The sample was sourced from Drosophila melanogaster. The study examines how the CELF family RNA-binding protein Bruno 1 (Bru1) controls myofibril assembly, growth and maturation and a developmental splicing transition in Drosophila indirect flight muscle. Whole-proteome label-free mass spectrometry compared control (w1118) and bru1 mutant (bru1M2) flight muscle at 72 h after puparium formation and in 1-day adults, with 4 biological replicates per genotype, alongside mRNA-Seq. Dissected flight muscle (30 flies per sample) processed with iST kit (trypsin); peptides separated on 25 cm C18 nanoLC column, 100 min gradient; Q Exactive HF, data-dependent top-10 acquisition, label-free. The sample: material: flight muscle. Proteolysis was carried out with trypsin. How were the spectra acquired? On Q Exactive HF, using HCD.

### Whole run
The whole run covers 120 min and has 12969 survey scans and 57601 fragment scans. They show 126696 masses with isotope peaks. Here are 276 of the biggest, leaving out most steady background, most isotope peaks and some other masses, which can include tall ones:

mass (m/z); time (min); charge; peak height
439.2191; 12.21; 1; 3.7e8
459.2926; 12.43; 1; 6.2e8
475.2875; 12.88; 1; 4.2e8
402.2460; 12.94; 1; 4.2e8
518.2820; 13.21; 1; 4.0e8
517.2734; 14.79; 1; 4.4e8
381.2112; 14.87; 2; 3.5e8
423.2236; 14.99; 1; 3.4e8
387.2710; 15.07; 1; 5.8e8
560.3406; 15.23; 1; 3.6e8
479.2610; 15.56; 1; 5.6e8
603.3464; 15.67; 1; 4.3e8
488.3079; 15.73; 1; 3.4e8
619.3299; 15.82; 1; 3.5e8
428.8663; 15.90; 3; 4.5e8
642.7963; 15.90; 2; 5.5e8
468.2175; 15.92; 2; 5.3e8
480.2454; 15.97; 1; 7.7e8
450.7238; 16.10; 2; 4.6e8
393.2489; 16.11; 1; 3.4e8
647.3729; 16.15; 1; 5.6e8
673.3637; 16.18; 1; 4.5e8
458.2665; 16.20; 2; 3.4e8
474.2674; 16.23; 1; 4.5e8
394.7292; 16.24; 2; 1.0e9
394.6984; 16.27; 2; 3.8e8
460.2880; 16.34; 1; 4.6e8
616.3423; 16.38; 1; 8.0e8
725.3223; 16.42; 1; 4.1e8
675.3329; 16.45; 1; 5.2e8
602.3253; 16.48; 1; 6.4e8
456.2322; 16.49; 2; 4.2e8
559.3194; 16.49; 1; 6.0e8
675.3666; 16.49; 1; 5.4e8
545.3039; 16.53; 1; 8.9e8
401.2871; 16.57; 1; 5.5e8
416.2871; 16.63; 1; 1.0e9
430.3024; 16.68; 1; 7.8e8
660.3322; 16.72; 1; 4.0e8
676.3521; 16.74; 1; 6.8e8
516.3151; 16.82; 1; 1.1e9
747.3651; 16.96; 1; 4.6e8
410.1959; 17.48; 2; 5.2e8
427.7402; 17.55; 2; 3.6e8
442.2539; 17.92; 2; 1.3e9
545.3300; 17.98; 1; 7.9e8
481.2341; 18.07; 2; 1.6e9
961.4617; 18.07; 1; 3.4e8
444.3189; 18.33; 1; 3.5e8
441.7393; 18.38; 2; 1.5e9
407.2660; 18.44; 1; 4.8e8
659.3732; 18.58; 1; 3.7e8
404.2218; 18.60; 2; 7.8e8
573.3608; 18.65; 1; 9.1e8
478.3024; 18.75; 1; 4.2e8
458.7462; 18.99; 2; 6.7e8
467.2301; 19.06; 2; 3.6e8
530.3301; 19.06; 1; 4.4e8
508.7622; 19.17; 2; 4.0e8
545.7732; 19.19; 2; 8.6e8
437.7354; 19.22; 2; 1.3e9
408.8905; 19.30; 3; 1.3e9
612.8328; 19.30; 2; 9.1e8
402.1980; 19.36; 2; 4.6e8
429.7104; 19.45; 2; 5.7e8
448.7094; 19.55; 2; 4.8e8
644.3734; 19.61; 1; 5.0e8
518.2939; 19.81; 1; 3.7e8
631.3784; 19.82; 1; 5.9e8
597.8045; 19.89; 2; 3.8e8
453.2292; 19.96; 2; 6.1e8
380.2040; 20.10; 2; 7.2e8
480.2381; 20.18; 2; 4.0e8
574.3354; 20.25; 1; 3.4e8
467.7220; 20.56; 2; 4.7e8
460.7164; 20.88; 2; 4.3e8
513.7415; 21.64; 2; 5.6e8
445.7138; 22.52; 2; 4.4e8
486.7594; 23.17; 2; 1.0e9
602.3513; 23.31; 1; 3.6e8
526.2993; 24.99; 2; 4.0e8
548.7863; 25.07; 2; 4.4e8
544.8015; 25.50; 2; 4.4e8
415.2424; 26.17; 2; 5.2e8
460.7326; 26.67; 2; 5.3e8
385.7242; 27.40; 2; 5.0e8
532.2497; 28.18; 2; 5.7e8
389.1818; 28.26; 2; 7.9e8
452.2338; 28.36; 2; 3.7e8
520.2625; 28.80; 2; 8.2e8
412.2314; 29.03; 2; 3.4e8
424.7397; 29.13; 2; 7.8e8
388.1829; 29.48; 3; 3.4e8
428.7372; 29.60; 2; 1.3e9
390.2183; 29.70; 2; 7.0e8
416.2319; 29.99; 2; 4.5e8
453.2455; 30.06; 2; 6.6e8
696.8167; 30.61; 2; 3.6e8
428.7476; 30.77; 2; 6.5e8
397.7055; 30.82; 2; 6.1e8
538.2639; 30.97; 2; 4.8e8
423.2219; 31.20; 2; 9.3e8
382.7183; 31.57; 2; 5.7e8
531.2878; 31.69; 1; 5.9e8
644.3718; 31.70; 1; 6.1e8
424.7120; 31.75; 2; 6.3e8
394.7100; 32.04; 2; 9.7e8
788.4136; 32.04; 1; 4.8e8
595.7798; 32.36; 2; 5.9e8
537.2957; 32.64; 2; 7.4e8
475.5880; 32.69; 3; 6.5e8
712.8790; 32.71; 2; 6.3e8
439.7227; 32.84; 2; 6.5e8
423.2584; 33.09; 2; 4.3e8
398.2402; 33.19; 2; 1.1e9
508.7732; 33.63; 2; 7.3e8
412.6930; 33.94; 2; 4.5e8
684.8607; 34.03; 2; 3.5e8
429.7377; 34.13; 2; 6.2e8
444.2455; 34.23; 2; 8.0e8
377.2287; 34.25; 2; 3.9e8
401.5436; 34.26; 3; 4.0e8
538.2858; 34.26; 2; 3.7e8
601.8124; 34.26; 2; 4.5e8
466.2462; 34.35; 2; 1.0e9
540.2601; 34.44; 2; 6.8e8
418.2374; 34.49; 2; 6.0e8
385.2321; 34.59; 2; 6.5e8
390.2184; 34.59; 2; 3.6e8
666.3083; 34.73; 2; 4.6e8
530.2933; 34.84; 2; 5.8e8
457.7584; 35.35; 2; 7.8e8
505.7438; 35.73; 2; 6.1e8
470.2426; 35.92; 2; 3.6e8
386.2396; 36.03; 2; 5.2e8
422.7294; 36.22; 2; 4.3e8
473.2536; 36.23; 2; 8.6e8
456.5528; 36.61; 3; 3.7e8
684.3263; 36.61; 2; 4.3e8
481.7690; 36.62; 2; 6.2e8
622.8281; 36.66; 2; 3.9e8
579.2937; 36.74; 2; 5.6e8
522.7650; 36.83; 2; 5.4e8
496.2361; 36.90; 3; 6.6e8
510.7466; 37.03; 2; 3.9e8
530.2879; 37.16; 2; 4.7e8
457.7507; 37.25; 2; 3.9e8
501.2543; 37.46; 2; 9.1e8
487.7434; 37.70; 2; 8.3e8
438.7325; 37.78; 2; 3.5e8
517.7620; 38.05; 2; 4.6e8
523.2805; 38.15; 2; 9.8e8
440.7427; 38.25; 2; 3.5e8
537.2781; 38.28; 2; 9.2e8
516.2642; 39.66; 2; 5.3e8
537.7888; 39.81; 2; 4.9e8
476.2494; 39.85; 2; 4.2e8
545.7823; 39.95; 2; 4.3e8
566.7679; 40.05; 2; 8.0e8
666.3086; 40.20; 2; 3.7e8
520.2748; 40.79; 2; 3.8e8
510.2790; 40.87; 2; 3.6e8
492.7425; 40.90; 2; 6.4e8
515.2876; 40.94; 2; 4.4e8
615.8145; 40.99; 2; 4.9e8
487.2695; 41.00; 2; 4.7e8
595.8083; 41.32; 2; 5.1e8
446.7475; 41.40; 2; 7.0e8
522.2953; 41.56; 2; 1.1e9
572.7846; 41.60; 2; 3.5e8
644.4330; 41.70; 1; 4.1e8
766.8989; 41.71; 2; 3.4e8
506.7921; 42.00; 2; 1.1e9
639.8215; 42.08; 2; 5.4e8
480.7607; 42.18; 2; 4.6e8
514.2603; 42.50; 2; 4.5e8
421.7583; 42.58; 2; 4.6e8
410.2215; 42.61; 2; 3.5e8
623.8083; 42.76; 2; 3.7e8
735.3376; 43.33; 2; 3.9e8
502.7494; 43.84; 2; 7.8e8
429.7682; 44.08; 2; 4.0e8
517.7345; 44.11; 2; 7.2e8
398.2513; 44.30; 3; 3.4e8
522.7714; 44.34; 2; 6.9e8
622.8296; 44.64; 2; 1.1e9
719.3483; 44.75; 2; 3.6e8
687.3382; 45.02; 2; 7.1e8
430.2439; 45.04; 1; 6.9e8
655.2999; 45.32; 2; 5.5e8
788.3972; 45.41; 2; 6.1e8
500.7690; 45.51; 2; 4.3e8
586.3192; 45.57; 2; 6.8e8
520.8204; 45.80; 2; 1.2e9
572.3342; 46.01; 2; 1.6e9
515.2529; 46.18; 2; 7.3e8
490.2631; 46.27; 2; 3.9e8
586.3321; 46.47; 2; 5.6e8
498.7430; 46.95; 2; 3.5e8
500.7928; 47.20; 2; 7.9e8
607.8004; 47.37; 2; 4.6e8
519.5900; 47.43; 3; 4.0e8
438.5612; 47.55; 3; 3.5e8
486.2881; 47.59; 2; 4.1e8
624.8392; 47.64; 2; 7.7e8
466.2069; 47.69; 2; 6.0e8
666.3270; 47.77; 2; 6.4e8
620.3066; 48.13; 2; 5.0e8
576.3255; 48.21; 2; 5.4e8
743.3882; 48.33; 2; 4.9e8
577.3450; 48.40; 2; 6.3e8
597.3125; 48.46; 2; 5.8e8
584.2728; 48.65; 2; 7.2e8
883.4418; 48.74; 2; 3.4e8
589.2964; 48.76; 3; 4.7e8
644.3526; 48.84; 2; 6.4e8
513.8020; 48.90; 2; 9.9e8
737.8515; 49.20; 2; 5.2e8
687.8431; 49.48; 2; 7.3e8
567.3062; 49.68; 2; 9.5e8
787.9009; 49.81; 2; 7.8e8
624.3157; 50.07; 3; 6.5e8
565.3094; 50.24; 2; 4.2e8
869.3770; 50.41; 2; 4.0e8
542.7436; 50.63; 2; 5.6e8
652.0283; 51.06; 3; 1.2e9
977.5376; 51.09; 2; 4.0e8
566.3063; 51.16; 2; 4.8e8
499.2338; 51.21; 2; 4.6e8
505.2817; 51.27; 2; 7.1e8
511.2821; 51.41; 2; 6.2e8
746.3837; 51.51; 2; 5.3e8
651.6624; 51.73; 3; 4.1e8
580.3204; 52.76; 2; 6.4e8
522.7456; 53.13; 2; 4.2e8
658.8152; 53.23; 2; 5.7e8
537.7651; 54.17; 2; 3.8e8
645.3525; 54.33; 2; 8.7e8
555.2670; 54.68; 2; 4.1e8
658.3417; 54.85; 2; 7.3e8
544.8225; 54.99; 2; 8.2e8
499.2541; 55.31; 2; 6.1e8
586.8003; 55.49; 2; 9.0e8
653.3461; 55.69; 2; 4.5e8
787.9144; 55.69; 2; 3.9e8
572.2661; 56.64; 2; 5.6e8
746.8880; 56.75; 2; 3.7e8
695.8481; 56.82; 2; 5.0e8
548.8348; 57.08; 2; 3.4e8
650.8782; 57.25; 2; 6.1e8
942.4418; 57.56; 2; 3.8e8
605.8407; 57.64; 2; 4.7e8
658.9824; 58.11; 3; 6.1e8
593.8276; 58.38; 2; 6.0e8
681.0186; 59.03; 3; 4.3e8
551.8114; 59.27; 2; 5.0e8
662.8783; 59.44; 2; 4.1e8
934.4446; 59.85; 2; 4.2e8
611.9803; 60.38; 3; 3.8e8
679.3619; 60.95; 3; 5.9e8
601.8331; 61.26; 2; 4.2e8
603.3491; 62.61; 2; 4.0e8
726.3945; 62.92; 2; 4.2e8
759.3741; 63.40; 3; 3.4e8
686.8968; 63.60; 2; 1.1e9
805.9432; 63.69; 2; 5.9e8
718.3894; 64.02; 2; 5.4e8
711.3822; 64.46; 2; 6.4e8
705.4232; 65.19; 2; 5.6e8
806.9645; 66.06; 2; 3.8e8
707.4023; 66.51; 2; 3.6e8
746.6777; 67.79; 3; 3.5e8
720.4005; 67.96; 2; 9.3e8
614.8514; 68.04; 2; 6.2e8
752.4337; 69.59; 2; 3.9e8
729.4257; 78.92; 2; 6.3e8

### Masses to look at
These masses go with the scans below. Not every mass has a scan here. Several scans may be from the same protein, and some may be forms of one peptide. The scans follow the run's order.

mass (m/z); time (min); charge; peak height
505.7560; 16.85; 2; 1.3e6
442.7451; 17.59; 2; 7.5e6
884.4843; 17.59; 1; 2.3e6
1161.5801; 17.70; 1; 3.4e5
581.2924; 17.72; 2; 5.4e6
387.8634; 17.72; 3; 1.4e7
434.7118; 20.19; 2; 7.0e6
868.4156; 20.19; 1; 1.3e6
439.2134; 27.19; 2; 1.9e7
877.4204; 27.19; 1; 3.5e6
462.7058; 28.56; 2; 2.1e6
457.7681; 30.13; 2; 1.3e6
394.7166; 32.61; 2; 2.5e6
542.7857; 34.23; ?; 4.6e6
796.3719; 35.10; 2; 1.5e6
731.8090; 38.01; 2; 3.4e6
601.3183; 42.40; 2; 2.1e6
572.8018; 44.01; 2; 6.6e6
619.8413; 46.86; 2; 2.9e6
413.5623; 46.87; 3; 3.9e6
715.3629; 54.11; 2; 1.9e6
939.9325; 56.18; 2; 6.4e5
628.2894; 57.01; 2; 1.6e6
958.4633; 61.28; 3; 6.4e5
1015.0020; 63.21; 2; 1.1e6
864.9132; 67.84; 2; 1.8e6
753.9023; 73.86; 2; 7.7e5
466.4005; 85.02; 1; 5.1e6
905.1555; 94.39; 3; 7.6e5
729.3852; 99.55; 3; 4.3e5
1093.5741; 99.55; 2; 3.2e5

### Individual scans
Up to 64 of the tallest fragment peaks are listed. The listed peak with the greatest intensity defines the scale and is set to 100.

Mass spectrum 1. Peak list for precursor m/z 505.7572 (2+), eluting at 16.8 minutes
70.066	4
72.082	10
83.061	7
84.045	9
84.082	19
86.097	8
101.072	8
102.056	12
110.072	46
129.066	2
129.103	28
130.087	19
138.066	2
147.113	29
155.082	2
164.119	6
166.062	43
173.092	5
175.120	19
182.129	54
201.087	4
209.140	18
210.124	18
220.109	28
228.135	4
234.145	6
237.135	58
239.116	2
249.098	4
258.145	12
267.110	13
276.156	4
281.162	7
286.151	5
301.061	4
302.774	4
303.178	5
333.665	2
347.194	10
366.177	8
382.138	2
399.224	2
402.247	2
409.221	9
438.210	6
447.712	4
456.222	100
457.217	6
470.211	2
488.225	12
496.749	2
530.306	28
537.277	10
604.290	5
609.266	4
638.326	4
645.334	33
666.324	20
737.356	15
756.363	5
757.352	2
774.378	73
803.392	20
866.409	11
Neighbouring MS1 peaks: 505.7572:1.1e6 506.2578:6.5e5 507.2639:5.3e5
Labelled peaks: 175.120 y1, 303.178 y2, 402.247 y3, 530.306 y4, 645.334 y5, 774.378 y6, 456.222 y7++, 237.135 b2, 366.177 b3, 609.266 b5, 286.151 y2-NH3, 756.363 y6-H2O, 757.352 y6-NH3, 447.712 y7-NH3++, 209.140 a2, 496.749 precursor-H2O++, 228.135 internal-QV, 239.116 internal-HE-CO, 249.098 internal-HE-H2O, 267.110 internal-HE, 382.138 internal-HED, 72.082 imm V, 84.045 imm E-H2O, 101.072 imm Q, 102.056 imm E, 110.072 imm H
Candidates, best first:
1. VHEDQVQR	99%
Protein: Uncharacterized protein, isoform H (CG17926, M9NFP8)

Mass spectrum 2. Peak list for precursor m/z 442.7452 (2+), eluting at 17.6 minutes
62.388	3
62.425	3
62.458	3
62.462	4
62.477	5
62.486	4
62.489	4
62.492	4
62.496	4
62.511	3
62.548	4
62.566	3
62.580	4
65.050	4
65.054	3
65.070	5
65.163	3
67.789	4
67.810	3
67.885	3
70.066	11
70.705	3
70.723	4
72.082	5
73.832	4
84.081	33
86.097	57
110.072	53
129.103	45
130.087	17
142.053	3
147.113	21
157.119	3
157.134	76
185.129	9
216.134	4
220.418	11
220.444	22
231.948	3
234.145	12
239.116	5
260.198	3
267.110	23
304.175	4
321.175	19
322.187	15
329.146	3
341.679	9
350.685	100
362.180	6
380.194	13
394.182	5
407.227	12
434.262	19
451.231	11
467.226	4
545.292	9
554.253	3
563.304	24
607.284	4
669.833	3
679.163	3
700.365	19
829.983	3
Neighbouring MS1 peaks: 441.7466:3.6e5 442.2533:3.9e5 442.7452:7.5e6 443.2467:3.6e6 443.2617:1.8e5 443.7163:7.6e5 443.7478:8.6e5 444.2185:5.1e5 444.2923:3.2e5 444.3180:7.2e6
Labelled peaks: 147.113 y1, 234.145 y2, 321.175 y3, 434.262 y4, 563.304 y5, 700.365 y6, 350.685 y6++, 407.227 y7++, 185.129 b2, 322.187 b3, 451.231 b4, 129.103 y1-H2O, 130.087 y1-NH3, 216.134 y2-H2O, 545.292 y5-H2O, 341.679 y6-H2O++, 304.175 b3-H2O, 157.134 a2, 239.116 internal-HE-CO, 267.110 internal-HE, 362.180 internal-IHE-H2O, 380.194 internal-IHE, 467.226 internal-HEIS, 84.081 imm K-NH3, 86.097 imm L/I, 110.072 imm H
Candidates, best first:
1. AIHEISSK	99%
Protein: Uncharacterized protein, isoform H (CG17926, M9NFP8)

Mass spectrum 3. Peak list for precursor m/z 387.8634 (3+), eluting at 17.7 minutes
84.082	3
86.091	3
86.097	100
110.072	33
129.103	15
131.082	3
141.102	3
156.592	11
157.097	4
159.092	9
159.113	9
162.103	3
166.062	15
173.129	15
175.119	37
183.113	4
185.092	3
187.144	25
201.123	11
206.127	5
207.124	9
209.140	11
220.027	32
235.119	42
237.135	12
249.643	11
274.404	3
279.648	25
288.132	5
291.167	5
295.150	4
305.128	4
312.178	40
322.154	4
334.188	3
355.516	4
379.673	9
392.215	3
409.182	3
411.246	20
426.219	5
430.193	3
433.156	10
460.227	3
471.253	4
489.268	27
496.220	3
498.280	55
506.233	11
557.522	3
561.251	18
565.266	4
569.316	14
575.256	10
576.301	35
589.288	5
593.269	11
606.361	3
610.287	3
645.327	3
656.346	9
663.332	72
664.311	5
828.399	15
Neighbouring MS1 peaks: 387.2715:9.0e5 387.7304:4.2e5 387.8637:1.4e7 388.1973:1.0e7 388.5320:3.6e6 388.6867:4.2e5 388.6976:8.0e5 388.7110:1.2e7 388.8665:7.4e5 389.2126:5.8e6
Labelled peaks: 175.119 y1, 312.178 y2, 156.592 y2++, 411.246 y3, 206.127 y3++, 498.280 y4, 249.643 y4++, 569.316 y5, 656.346 y6, 828.399 y8, 355.516 y10+++, 235.119 b2, 334.188 b3, 506.233 b5, 593.269 b6, 664.311 b7, 295.150 y2-NH3, 575.256 b6-H2O, 288.132 b6-H2O++, 207.124 a2, 409.182 internal-HVGD, 110.072 imm H
Candidates, best first:
1. PHVGDSASVHR	99%
Protein: Small ribosomal subunit protein uS10 (RpS20, P55828)

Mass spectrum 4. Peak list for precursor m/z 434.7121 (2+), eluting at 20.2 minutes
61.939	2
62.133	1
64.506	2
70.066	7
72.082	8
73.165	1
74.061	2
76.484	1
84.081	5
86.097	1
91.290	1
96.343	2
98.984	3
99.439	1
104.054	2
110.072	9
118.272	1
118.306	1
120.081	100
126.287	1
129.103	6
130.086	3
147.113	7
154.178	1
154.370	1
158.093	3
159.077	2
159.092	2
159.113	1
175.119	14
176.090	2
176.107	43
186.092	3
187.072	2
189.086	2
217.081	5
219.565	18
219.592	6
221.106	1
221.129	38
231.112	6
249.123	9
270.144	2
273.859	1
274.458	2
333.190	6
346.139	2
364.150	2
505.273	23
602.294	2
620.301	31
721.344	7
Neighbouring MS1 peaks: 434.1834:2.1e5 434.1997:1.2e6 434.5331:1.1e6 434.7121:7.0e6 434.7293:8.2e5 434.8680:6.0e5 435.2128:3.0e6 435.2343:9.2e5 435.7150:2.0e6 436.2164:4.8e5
Labelled peaks: 175.119 y1, 333.190 y3, 505.273 y5, 620.301 y6, 721.344 y7, 249.123 b2, 364.150 b3, 158.093 y1-NH3, 602.294 y6-H2O, 231.112 b2-H2O, 346.139 b3-H2O, 221.129 a2, 159.077 internal-SA, 187.072 internal-DA, 189.086 internal-TS, 217.081 internal-TD, 74.061 imm T, 120.081 imm F
Candidates, best first:
1. FTDATSAR	99%
Protein: Uncharacterized protein, isoform H (CG17926, M9NFP8)

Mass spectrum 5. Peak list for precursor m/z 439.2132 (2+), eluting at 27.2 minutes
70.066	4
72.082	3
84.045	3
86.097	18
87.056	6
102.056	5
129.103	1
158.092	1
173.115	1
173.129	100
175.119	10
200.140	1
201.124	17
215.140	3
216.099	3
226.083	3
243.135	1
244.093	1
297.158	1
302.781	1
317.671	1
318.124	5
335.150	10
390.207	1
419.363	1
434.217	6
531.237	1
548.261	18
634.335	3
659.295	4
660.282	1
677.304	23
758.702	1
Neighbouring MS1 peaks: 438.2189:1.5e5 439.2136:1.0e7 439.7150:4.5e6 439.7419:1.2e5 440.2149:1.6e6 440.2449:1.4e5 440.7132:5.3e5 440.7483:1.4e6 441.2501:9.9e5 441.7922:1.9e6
Labelled peaks: 175.119 y1, 335.150 y2, 434.217 y3, 548.261 y4, 677.304 y5, 201.124 b2, 158.092 y1-NH3, 318.124 y2-NH3, 531.237 y4-NH3, 659.295 y5-H2O, 660.282 y5-NH3, 173.129 a2, 215.140 internal-LE-CO, 216.099 internal-EN-CO, 226.083 internal-EN-H2O, 243.135 internal-LE, 244.093 internal-EN, 72.082 imm V, 84.045 imm E-H2O, 86.097 imm L/I, 87.056 imm N, 102.056 imm E
Candidates, best first:
1. SLENVC(+57.02)R	99%
Protein: Small ribosomal subunit protein uS10 (RpS20, P55828)

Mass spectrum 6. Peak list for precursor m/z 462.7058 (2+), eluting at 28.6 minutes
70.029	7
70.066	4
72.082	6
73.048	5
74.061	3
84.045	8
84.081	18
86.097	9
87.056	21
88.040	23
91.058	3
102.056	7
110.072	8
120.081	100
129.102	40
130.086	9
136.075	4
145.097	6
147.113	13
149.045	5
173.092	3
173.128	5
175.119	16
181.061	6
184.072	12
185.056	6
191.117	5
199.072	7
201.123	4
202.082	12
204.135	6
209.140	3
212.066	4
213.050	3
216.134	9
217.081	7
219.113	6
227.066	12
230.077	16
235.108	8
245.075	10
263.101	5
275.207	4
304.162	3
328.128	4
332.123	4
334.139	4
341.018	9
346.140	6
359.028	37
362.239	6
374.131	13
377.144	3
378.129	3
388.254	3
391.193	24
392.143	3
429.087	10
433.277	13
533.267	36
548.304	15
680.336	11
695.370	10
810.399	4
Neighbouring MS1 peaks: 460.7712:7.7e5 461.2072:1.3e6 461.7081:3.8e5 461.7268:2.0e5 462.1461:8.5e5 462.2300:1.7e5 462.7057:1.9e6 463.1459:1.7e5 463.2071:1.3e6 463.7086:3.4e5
Labelled peaks: 175.119 y1, 304.162 y2, 391.193 y3, 533.267 y5, 680.336 y6, 245.075 b2, 392.143 b3, 227.066 b2-H2O, 374.131 b3-H2O, 102.056 a1, 217.081 a2, 334.139 internal-DFA, 84.045 imm E-H2O, 88.040 imm D, 120.081 imm F
Candidates, best first:
1. EDFAASER	99%
Protein: a variant or close relative of Uncharacterized protein, isoform H (CG17926, M9NFP8)

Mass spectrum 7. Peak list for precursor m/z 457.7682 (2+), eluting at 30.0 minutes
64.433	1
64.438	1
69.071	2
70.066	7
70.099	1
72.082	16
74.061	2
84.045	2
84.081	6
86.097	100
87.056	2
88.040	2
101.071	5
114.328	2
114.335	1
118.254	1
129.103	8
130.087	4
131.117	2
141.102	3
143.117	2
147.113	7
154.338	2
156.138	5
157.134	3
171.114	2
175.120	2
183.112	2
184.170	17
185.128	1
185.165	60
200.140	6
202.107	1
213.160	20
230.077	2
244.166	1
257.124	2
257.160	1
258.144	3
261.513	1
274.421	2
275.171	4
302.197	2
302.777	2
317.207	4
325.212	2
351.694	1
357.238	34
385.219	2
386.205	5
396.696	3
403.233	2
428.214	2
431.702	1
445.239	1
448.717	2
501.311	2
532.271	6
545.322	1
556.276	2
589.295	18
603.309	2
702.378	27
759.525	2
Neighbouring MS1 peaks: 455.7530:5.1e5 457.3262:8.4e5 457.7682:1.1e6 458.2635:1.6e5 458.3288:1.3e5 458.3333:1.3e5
Labelled peaks: 147.113 y1, 275.171 y2, 403.233 y3, 532.271 y4, 589.295 y5, 702.378 y6, 351.694 y6++, 213.160 b2, 129.103 y1-H2O, 130.087 y1-NH3, 257.160 y2-H2O, 258.144 y2-NH3, 385.219 y3-H2O, 386.205 y3-NH3, 185.165 a2, 143.117 internal-LG-CO, 171.114 internal-LG, 257.124 internal-QQ, 428.214 internal-LGEQ, 72.082 imm V, 84.045 imm E-H2O, 84.081 imm K-NH3, 86.097 imm L/I, 101.071 imm Q
Candidates, best first:
1. IVLGEQQK	99%
Protein: Uncharacterized protein, isoform H (CG17926, M9NFP8)

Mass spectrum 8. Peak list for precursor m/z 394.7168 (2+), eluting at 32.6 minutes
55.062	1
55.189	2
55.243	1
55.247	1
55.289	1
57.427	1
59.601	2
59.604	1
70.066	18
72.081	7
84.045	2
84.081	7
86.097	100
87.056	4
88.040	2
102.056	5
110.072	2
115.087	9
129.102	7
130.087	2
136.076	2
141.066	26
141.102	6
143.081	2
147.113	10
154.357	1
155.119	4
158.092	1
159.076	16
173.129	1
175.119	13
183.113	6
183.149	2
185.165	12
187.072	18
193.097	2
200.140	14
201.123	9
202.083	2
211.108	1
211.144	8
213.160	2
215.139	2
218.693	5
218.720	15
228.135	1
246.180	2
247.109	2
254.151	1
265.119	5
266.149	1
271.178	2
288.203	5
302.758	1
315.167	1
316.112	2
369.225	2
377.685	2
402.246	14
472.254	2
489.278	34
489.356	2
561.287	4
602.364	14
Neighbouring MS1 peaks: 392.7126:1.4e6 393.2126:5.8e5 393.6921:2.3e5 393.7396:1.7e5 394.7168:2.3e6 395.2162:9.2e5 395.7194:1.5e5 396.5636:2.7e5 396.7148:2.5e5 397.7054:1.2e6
Labelled peaks: 175.119 y1, 288.203 y2, 402.246 y3, 489.278 y4, 602.364 y5, 187.072 b2, 158.092 y1-NH3, 271.178 y2-NH3, 472.254 y4-NH3, 159.076 a2, 173.129 internal-LS-CO, 183.113 internal-LS-H2O, 200.140 internal-NI-CO, 201.123 internal-LS, 202.083 internal-SN, 228.135 internal-NI, 315.167 internal-LSN, 86.097 imm L/I, 87.056 imm N, 88.040 imm D
Candidates, best first:
1. ADLSNIR	98%
Protein: Ras-related protein Rab5 (Rab5, Q9V3I2)

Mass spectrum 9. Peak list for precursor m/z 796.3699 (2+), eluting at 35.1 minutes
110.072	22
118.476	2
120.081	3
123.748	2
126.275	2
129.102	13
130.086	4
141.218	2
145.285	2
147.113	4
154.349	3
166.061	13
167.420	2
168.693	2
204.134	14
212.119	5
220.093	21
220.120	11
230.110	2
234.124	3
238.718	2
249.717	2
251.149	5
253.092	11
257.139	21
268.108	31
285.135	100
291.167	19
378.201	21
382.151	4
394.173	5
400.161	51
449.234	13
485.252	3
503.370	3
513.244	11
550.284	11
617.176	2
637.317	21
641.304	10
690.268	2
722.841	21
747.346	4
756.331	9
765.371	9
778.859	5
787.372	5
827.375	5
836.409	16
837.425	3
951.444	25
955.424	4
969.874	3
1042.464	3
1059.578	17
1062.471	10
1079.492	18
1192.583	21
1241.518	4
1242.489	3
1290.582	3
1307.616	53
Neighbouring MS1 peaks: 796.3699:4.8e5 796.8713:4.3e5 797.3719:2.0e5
Labelled peaks: 147.113 y1, 204.134 y2, 291.167 y3, 378.201 y4, 449.234 y5, 550.284 y6, 637.317 y7, 765.371 y8, 836.409 y9, 951.444 y10, 1079.492 y11, 1192.583 y12, 1307.616 y13, 722.841 y14++, 285.135 b2, 400.161 b3, 513.244 b4, 641.304 b5, 756.331 b6, 827.375 b7, 955.424 b8, 1042.464 b9, 129.102 y1-H2O, 130.086 y1-NH3, 1062.471 y11-NH3, 1290.582 y13-NH3, 382.151 b3-H2O, 257.139 a2, 485.252 a4, 787.372 precursor-H2O++, 253.092 internal-HD, 110.072 imm H, 120.081 imm F
Candidates, best first:
1. FHDLQDAQSTASSGK	99%
Protein: Uncharacterized protein, isoform H (CG17926, M9NFP8)

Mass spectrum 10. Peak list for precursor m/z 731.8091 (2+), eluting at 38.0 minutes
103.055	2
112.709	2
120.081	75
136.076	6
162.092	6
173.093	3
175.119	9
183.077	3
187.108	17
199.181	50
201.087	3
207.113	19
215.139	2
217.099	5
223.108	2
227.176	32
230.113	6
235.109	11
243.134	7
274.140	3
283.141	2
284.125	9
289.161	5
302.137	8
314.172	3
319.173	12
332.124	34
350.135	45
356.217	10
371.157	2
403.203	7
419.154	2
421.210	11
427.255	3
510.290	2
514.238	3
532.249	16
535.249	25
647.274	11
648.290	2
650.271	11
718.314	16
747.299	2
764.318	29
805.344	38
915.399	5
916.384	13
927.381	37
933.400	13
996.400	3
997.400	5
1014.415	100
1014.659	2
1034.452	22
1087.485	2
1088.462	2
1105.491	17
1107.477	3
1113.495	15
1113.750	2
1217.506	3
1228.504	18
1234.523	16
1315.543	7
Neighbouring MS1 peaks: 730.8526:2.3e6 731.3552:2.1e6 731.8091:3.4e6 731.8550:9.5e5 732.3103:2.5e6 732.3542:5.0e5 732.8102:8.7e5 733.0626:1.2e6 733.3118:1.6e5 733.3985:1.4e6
Labelled peaks: 175.119 y1, 319.173 y3, 535.249 y5, 650.271 y6, 764.318 y7, 927.381 y8, 1014.415 y9, 1228.504 y11, 1315.543 y12, 235.109 b2, 350.135 b3, 747.299 y7-NH3, 996.400 y9-H2O, 217.099 b2-H2O, 332.124 b3-H2O, 997.400 b9-H2O, 207.113 a2, 187.108 internal-VS, 284.125 internal-SDV-H2O, 302.137 internal-SDV, 120.081 imm F, 136.076 imm Y
Candidates, best first:
1. FSDVSYNDSEGSR	99%
Protein: Uncharacterized protein, isoform H (CG17926, M9NFP8)
Likely interfering peptide: LLEATQSADENNR, charge 2, m/z 730.85; its peaks: 227.176 b2, 289.161 y2, 356.217 b3, 403.203 y3, 427.255 b4, 532.249 y4, 647.274 y5, 718.314 y6, 805.344 y7, 933.400 y8, 1034.452 y9, 1105.491 y10, 1234.523 y11

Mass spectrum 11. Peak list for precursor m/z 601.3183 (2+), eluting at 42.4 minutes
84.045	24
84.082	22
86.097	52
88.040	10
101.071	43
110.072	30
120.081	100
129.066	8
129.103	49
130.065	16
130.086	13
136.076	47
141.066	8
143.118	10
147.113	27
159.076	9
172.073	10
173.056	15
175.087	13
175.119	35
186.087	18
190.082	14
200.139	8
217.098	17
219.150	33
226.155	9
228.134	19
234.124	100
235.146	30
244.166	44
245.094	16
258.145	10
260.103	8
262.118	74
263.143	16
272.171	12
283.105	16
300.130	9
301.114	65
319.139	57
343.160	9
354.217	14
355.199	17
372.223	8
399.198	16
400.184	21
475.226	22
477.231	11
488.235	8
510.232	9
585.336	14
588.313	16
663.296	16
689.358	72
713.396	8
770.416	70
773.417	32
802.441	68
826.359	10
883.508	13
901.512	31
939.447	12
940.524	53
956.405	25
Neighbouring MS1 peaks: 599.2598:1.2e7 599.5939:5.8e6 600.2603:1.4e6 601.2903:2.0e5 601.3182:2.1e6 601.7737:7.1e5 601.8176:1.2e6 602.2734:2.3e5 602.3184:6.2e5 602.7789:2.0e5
Labelled peaks: 147.113 y1, 244.166 y2, 372.223 y3, 585.336 y5, 713.396 y6, 770.416 y7, 883.508 y8, 940.524 y9, 262.118 b2, 319.139 b3, 129.103 y1-H2O, 130.086 y1-NH3, 226.155 y2-H2O, 354.217 y3-H2O, 355.199 y3-NH3, 245.094 b2-NH3, 234.124 a2, 228.134 internal-GIG, 300.130 internal-GQN, 399.198 internal-GQNV, 84.045 imm Q-NH3, 84.082 imm K-NH3, 86.097 imm L/I, 101.071 imm Q, 120.081 imm F
Candidates, best first:
1. NFGIGQNVQPK	99%
Protein: Large ribosomal subunit protein eL8 (RpL7A, P46223)

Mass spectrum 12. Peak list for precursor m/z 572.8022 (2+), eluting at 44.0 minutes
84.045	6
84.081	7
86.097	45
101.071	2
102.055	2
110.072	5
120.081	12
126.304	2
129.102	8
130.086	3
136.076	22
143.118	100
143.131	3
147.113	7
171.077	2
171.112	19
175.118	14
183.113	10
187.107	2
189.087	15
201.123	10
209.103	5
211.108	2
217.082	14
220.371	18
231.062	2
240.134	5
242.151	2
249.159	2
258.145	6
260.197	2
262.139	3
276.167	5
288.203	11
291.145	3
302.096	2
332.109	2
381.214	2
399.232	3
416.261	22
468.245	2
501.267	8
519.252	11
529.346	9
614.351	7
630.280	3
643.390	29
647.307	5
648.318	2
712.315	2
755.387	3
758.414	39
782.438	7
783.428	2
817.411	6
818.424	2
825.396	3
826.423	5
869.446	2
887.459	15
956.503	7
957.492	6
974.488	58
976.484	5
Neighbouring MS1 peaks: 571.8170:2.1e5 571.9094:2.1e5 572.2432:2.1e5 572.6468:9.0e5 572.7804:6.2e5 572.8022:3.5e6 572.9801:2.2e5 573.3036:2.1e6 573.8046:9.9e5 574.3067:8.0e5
Labelled peaks: 175.118 y1, 288.203 y2, 416.261 y3, 529.346 y4, 643.390 y5, 758.414 y6, 887.459 y7, 974.488 y8, 171.112 b2, 258.145 b3, 399.232 y3-NH3, 869.446 y7-H2O, 240.134 b3-H2O, 712.315 b7-NH3, 143.118 a2, 183.113 internal-IS-H2O, 189.087 internal-SE-CO, 201.123 internal-IS, 217.082 internal-SE, 242.151 internal-IQ, 332.109 internal-SED, 84.045 imm E-H2O, 86.097 imm L/I, 101.071 imm Q, 102.055 imm E
Candidates, best first:
1. GISEDNIQLR	99%
Protein: Uncharacterized protein, isoform H (CG17926, M9NFP8)

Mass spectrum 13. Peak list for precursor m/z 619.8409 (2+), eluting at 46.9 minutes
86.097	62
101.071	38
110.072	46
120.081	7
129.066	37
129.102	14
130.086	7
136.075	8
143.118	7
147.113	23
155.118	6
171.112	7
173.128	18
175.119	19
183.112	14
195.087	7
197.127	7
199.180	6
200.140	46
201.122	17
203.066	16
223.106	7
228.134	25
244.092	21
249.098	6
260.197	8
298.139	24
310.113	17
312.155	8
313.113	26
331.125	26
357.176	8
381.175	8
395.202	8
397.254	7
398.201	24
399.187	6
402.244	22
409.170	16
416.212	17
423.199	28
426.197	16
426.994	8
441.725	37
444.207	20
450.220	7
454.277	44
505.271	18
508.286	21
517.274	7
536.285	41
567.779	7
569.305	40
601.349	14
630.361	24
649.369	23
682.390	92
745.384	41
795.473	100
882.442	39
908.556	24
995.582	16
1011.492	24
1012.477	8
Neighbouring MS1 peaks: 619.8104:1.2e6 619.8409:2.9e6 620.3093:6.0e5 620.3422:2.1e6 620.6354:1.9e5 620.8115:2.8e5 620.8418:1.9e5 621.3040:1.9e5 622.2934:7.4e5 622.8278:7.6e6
Labelled peaks: 147.113 y1, 260.197 y2, 397.254 y3, 454.277 y4, 569.305 y5, 682.390 y6, 795.473 y7, 908.556 y8, 995.582 y9, 129.066 b2, 244.092 b3, 331.125 b4, 444.207 b5, 129.102 y1-H2O, 130.086 y1-NH3, 313.113 b4-H2O, 426.197 b5-H2O, 101.071 a2, 416.212 a5, 173.128 internal-SL-CO, 183.112 internal-SL-H2O, 195.087 internal-GH, 201.122 internal-SL, 203.066 internal-DS, 310.113 internal-DGH, 423.199 internal-LDGH, 86.097 imm L/I, 110.072 imm H
Candidates, best first:
1. GADSLILDGHIK	99%
Protein: Uncharacterized protein, isoform H (CG17926, M9NFP8)
Likely interfering peptide: NLEHDLDNLR, charge 2, m/z 619.80; its peaks: 175.119 y1, 228.134 b2, 357.176 b3, 402.244 y3, 517.274 y4, 630.361 y5, 745.384 y6, 882.442 y7, 1011.492 y8

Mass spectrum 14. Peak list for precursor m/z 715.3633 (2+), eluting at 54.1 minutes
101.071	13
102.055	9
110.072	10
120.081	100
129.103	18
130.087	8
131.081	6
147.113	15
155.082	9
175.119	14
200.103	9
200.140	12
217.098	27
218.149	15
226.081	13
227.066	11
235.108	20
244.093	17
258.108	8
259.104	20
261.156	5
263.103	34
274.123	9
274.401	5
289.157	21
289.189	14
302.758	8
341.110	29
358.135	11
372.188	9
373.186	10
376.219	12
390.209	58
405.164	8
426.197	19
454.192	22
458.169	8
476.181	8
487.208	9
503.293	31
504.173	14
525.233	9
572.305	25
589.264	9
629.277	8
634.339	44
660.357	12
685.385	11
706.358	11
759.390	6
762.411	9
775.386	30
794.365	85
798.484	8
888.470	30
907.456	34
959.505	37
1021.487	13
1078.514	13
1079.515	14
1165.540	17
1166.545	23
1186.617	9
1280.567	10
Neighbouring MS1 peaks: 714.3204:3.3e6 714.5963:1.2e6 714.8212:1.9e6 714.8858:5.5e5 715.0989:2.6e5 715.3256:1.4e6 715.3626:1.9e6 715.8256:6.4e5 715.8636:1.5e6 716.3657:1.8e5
Labelled peaks: 147.113 y1, 218.149 y2, 289.189 y3, 660.357 y6, 775.386 y7, 888.470 y8, 959.505 y9, 1186.617 y11, 244.093 b2, 358.135 b3, 129.103 y1-H2O, 130.087 y1-NH3, 200.140 y2-H2O, 226.081 b2-H2O, 227.066 b2-NH3, 341.110 b3-NH3, 454.192 b4-NH3, 525.233 b5-NH3, 101.071 a1, 706.358 precursor-H2O++, 487.208 internal-DEIE, 102.055 imm E
Candidates, best first:
1. QDNLAIDEIEAAK	99%
Protein: Uncharacterized protein, isoform H (CG17926, M9NFP8)
Likely interfering peptide: FDSGNLC(+57.02)MITGGR, charge 2, m/z 714.32; its peaks: 175.119 y1, 263.103 b2, 390.209 y4, 503.293 y5, 634.339 y6, 794.365 y7, 907.456 y8, 1021.487 y9, 1078.514 y10, 1165.540 y11, 1280.567 y12

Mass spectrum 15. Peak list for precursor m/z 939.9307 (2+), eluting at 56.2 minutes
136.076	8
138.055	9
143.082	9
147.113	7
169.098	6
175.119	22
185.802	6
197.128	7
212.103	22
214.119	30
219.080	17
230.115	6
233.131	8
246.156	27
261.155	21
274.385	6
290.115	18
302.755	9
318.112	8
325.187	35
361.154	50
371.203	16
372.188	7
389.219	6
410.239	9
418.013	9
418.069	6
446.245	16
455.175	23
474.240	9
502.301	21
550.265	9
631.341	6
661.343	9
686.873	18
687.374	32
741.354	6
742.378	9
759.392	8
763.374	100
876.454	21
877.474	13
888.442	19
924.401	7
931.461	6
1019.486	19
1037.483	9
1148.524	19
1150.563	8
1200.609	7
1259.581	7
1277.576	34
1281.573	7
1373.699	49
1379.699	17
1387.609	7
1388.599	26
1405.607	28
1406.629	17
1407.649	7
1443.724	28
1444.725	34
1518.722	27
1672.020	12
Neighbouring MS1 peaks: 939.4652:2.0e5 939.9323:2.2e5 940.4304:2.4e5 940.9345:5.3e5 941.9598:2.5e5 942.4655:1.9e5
Labelled peaks: 147.113 y1, 261.155 y2, 389.219 y3, 502.301 y4, 631.341 y5, 759.392 y6, 888.442 y7, 1019.486 y8, 1148.524 y9, 1277.576 y10, 1405.607 y11, 1518.722 y12, 143.082 b2, 214.119 b3, 361.154 b4, 474.240 b5, 371.203 y3-H2O, 372.188 y3-NH3, 742.378 y6-NH3, 1387.609 y11-H2O, 1388.599 y11-NH3, 410.239 b5-CH4SO, 446.245 a5, 290.115 internal-AAM(+15.99)
Candidates, best first:
1. AAAM(+15.99)IQEEMEQELQNK	99%
Protein: Uncharacterized protein, isoform H (CG17926, M9NFP8)

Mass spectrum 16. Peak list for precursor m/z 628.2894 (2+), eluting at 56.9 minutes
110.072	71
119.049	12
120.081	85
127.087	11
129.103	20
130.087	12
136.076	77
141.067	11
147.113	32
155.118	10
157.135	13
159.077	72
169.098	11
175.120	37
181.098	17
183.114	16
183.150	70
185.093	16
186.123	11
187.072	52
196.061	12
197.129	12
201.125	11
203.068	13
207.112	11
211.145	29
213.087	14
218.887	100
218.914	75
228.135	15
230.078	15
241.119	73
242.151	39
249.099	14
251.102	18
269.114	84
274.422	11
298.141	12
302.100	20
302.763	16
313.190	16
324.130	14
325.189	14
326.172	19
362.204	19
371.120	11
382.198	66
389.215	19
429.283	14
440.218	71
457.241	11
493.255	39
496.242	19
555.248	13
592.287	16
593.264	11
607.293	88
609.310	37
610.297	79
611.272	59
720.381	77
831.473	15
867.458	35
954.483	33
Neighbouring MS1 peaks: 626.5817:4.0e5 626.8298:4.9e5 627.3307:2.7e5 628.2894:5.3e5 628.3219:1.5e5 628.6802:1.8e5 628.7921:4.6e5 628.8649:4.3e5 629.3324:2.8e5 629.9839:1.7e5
Labelled peaks: 175.120 y1, 493.255 y5, 607.293 y6, 720.381 y7, 867.458 y8, 954.483 y9, 187.072 b2, 302.100 b3, 371.120 b4-H2O, 159.077 a2, 120.081 imm F
Candidates, best first:
1. DADSFINGFGGR	99%
Protein: Uncharacterized protein, isoform H (CG17926, M9NFP8)

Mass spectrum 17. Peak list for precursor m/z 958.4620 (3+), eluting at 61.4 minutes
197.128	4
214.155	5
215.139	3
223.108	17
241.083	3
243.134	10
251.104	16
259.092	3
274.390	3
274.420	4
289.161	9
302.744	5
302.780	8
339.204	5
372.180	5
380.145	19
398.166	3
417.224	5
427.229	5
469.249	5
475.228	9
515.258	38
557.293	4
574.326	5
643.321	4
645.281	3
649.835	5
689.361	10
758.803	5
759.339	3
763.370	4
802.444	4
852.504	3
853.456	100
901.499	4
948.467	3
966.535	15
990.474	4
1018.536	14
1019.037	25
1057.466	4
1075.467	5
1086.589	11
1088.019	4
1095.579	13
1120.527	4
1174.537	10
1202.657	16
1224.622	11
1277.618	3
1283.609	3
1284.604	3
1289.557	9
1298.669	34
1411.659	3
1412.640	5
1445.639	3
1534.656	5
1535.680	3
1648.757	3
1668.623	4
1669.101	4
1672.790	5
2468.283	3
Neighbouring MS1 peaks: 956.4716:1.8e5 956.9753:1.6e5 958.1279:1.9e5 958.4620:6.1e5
Labelled peaks: 289.161 y2, 515.258 y4, 643.321 y5, 853.456 y7, 427.229 y7++, 966.535 y8, 1095.579 y9, 1224.622 y10, 380.145 b3, 759.339 b6, 1075.467 b9, 1174.537 b10, 1289.557 b11, 645.281 b11++, 1534.656 b14, 1057.466 b9-H2O, 1283.609 b23-NH3++, 215.139 internal-EI-CO, 241.083 internal-EE-H2O, 243.134 internal-EI, 259.092 internal-EE, 339.204 internal-PLQ
Candidates, best first:
1. TDYEIHTSQVDSSALEELPLQPENR isolated at M+2	99%
Protein: Uncharacterized protein, isoform H (CG17926, M9NFP8)

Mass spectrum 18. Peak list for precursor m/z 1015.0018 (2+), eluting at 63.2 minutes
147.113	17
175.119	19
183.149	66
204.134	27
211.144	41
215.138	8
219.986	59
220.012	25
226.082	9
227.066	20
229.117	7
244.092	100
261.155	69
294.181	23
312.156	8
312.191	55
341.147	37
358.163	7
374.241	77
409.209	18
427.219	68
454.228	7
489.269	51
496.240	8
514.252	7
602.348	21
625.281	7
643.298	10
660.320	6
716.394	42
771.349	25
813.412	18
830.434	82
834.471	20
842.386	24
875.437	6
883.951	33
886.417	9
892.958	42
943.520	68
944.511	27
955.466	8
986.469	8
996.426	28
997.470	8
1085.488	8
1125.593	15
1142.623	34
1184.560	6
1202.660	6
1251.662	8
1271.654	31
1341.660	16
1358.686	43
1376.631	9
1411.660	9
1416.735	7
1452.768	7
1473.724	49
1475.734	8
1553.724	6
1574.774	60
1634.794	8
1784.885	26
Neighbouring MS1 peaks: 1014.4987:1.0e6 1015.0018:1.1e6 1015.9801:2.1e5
Labelled peaks: 147.113 y1, 204.134 y2, 261.155 y3, 374.241 y4, 489.269 y5, 602.348 y6, 716.394 y7, 830.434 y8, 943.520 y9, 1142.623 y11, 1271.654 y12, 1358.686 y13, 1473.724 y14, 1574.774 y15, 1784.885 y17, 892.958 y17++, 244.092 b2, 341.147 b3, 454.228 b4, 1085.488 b10, 813.412 y8-NH3, 1125.593 y11-NH3, 1341.660 y13-NH3, 883.951 y17-H2O++, 226.082 b2-H2O, 227.066 b2-NH3, 996.426 b9-H2O, 183.149 internal-PL-CO, 211.144 internal-PL, 215.138 internal-LT, 229.117 internal-LD, 294.181 internal-PLT-H2O, 312.191 internal-PLT, 427.219 internal-PLTD, 514.252 internal-PLTDS
Candidates, best first:
1. DQPLTDSEQALNNLDLGGK isolated at M+1	99%
Protein: Uncharacterized protein, isoform H (CG17926, M9NFP8)

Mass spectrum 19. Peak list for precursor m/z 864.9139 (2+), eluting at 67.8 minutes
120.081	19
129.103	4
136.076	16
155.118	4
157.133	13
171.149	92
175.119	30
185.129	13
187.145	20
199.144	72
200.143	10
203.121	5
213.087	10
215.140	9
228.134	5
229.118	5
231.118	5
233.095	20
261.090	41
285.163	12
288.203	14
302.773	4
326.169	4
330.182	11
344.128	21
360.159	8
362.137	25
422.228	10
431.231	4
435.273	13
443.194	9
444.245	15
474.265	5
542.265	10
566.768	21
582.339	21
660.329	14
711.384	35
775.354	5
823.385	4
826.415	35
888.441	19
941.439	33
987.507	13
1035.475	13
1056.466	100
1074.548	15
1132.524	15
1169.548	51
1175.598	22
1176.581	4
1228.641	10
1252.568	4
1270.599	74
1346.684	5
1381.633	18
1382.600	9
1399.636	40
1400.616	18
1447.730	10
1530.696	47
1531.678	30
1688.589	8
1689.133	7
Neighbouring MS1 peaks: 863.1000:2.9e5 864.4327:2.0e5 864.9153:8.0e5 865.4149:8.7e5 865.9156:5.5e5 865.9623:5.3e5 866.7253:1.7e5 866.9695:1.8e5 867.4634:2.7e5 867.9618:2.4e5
Labelled peaks: 175.119 y1, 288.203 y2, 435.273 y3, 582.339 y4, 711.384 y5, 826.415 y6, 941.439 y7, 1056.466 y8, 1169.548 y9, 1270.599 y10, 1399.636 y11, 199.144 b2, 330.182 b3, 1381.633 y11-H2O, 542.265 b5-H2O, 171.149 a2, 187.145 internal-TI-CO, 203.121 internal-VM-CO, 215.140 internal-TI, 229.118 internal-ID, 231.118 internal-VM, 233.095 internal-ME-CO, 261.090 internal-ME, 344.128 internal-MET-H2O, 360.159 internal-VME, 362.137 internal-MET, 120.081 imm F
Candidates, best first:
1. VVMETIDDDEFFLR	99%
Protein: Uncharacterized protein, isoform H (CG17926, M9NFP8)

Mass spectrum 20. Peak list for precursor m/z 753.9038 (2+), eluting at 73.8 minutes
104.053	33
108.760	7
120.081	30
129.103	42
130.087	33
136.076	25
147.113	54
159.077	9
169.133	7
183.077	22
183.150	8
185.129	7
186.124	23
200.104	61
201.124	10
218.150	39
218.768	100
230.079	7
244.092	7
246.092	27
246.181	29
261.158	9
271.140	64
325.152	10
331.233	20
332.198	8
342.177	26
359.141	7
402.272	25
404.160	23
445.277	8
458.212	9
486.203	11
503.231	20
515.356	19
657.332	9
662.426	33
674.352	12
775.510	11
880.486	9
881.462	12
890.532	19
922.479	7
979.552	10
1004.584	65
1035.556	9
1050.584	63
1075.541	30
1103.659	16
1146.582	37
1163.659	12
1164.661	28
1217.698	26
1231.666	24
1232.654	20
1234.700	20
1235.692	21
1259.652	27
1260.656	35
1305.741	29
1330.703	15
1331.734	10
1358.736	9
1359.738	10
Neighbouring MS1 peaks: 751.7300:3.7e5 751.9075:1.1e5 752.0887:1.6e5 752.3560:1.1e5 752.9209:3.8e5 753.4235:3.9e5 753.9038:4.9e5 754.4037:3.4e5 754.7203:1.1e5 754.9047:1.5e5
Labelled peaks: 147.113 y1, 218.150 y2, 331.233 y3, 402.272 y4, 515.356 y5, 662.426 y6, 775.510 y7, 890.532 y8, 1004.584 y9, 1103.659 y10, 1217.698 y11, 159.077 b2, 404.160 b4, 503.231 b5, 129.103 y1-H2O, 130.087 y1-NH3, 201.124 y2-NH3, 1330.703 y12-H2O, 486.203 b5-NH3, 332.198 internal-FLA, 104.053 imm M, 120.081 imm F
Candidates, best first:
1. TGMNVNDIFLAIAK	99%
Protein: Ras-related protein Rab5 (Rab5, Q9V3I2)

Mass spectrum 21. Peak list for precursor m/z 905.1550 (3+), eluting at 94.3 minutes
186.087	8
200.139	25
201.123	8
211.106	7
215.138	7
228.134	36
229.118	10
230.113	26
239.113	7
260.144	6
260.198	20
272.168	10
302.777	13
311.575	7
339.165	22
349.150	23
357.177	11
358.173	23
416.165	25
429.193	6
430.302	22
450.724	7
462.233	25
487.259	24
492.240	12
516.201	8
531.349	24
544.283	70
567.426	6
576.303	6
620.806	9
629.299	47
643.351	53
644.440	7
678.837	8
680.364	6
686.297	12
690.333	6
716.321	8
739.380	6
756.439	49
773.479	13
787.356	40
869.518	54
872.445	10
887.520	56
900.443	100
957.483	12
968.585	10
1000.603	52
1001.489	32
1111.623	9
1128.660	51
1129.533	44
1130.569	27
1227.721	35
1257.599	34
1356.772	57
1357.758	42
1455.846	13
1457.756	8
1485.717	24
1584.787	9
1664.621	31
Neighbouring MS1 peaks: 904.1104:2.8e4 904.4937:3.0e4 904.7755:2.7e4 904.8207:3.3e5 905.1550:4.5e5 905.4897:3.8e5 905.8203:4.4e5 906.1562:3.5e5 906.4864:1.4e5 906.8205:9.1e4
Labelled peaks: 260.198 y2, 430.302 y4, 531.349 y5, 644.440 y6, 773.479 y7, 887.520 y8, 1000.603 y9, 1128.660 y10, 1227.721 y11, 1356.772 y12, 1455.846 y13, 516.201 b4, 716.321 b6, 787.356 b7, 900.443 b8, 450.724 b8++, 1001.489 b9, 1257.599 b11, 678.837 b12++, 1485.717 b13, 1584.787 b14, 869.518 y8-H2O, 492.240 b9-H2O++, 872.445 a8, 200.139 internal-QV-CO, 201.123 internal-IS, 211.106 internal-VE-H2O, 215.138 internal-LT, 228.134 internal-QV, 229.118 internal-VE, 230.113 internal-TQ, 339.165 internal-QVE-H2O, 357.177 internal-QVE, 358.173 internal-TQQ
Candidates, best first:
1. DRDEISALTQQVEVQLNELTGILK isolated at M+1	99%
Protein: Uncharacterized protein, isoform H (CG17926, M9NFP8)

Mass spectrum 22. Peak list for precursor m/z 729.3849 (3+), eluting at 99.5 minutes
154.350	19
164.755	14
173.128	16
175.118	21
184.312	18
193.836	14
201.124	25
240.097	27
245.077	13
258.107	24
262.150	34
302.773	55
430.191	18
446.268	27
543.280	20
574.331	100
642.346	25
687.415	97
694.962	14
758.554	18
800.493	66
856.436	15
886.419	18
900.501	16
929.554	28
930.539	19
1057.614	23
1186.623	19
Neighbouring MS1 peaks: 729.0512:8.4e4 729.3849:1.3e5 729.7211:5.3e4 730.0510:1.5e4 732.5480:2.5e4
Labelled peaks: 175.118 y1, 262.150 y2, 446.268 y4, 574.331 y5, 687.415 y6, 800.493 y7, 929.554 y8, 1057.614 y9, 1186.623 y10, 430.191 b4, 543.280 b5, 642.346 b6, 886.419 b8, 173.128 internal-LS-CO, 201.124 internal-LS, 240.097 internal-EQ-H2O, 245.077 internal-DE, 258.107 internal-EQ
Candidates, best first:
1. TAEQLVDEIEQELIQALSR isolated at M+1	99%
Protein: Uncharacterized protein, isoform H (CG17926, M9NFP8)

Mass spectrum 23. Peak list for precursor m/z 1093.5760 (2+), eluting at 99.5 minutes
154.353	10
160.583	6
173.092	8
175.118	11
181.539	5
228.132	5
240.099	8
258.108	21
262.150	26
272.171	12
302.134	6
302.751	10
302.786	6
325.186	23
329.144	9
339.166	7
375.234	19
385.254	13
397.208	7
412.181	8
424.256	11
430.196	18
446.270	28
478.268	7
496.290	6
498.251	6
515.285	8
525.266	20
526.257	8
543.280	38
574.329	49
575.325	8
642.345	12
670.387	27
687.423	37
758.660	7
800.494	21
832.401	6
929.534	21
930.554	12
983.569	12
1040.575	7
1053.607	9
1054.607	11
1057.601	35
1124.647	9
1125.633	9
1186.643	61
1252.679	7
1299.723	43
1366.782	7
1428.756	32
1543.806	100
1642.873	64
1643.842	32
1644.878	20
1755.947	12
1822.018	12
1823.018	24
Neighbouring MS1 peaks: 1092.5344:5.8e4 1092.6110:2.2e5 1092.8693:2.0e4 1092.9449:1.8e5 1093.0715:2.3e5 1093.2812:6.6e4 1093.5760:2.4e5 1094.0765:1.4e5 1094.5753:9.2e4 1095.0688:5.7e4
Labelled peaks: 175.118 y1, 262.150 y2, 375.234 y3, 446.270 y4, 574.329 y5, 687.423 y6, 800.494 y7, 929.534 y8, 1057.601 y9, 1186.643 y10, 1299.723 y11, 1428.756 y12, 1543.806 y13, 1642.873 y14, 1755.947 y15, 173.092 b2, 302.134 b3, 430.196 b4, 543.280 b5, 642.345 b6, 670.387 y6-NH3, 1040.575 y9-NH3, 412.181 b4-H2O, 525.266 b5-H2O, 526.257 b5-NH3, 515.285 a5, 240.099 internal-EQ-H2O, 258.108 internal-EQ, 329.144 internal-AEQ
Candidates, best first:
1. TAEQLVDEIEQELIQALSR isolated at M+1	99%
Protein: Uncharacterized protein, isoform H (CG17926, M9NFP8)

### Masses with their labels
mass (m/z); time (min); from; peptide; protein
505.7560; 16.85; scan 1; VHEDQVQR; Uncharacterized protein, isoform H (M9NFP8)
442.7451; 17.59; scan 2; AIHEISSK; Uncharacterized protein, isoform H (M9NFP8)
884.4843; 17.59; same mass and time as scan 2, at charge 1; AIHEISSK; Uncharacterized protein, isoform H (M9NFP8)
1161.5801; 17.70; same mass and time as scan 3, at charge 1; PHVGDSASVHR; RpS20
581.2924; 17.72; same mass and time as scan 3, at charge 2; PHVGDSASVHR; RpS20
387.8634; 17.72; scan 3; PHVGDSASVHR; RpS20
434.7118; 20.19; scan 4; FTDATSAR; Uncharacterized protein, isoform H (M9NFP8)
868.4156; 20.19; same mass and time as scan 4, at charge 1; FTDATSAR; Uncharacterized protein, isoform H (M9NFP8)
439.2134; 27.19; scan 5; SLENVC(+57.02)R; RpS20
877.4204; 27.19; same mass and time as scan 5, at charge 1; SLENVC(+57.02)R; RpS20
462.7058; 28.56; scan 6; EDFAASER; a variant or close relative of Uncharacterized protein, isoform H (M9NFP8)
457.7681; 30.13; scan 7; IVLGEQQK; Uncharacterized protein, isoform H (M9NFP8)
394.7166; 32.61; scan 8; ADLSNIR; Rab5
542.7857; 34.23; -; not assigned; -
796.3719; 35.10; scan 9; FHDLQDAQSTASSGK; Uncharacterized protein, isoform H (M9NFP8)
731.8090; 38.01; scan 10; FSDVSYNDSEGSR; Uncharacterized protein, isoform H (M9NFP8)
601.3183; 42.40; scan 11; NFGIGQNVQPK; RpL7A
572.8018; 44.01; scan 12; GISEDNIQLR; Uncharacterized protein, isoform H (M9NFP8)
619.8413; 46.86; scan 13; GADSLILDGHIK; Uncharacterized protein, isoform H (M9NFP8)
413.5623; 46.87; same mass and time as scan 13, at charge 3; GADSLILDGHIK; Uncharacterized protein, isoform H (M9NFP8)
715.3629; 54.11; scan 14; QDNLAIDEIEAAK; Uncharacterized protein, isoform H (M9NFP8)
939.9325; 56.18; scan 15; AAAM(+15.99)IQEEMEQELQNK; Uncharacterized protein, isoform H (M9NFP8)
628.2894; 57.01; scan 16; DADSFINGFGGR; Uncharacterized protein, isoform H (M9NFP8)
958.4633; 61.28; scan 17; TDYEIHTSQVDSSALEELPLQPENR isolated at M+2; Uncharacterized protein, isoform H (M9NFP8)
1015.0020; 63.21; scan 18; DQPLTDSEQALNNLDLGGK isolated at M+1; Uncharacterized protein, isoform H (M9NFP8)
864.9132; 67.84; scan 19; VVMETIDDDEFFLR; Uncharacterized protein, isoform H (M9NFP8)
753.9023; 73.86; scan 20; TGMNVNDIFLAIAK; Rab5
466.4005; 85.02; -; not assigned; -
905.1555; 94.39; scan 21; DRDEISALTQQVEVQLNELTGILK isolated at M+1; Uncharacterized protein, isoform H (M9NFP8)
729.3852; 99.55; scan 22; TAEQLVDEIEQELIQALSR isolated at M+1; Uncharacterized protein, isoform H (M9NFP8)
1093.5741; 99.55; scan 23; TAEQLVDEIEQELIQALSR isolated at M+1; Uncharacterized protein, isoform H (M9NFP8)

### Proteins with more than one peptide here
- Scans 1, 2, 4, 6, 7, 9, 10, 12, 13, 14, 15, 16, 17, 18, 19, 21, 22 and 23: 17 peptides of Uncharacterized protein, isoform H (CG17926, M9NFP8) or of its close relatives.
- Scans 3 and 5: 2 peptides of Small ribosomal subunit protein uS10 (RpS20, P55828). These scans cover residues 11-21 and 33-39 of its 120 residues.
- Scans 8 and 20: 2 peptides of Ras-related protein Rab5 (Rab5, Q9V3I2). These scans cover residues 144-150 and 175-188 of its 219 residues.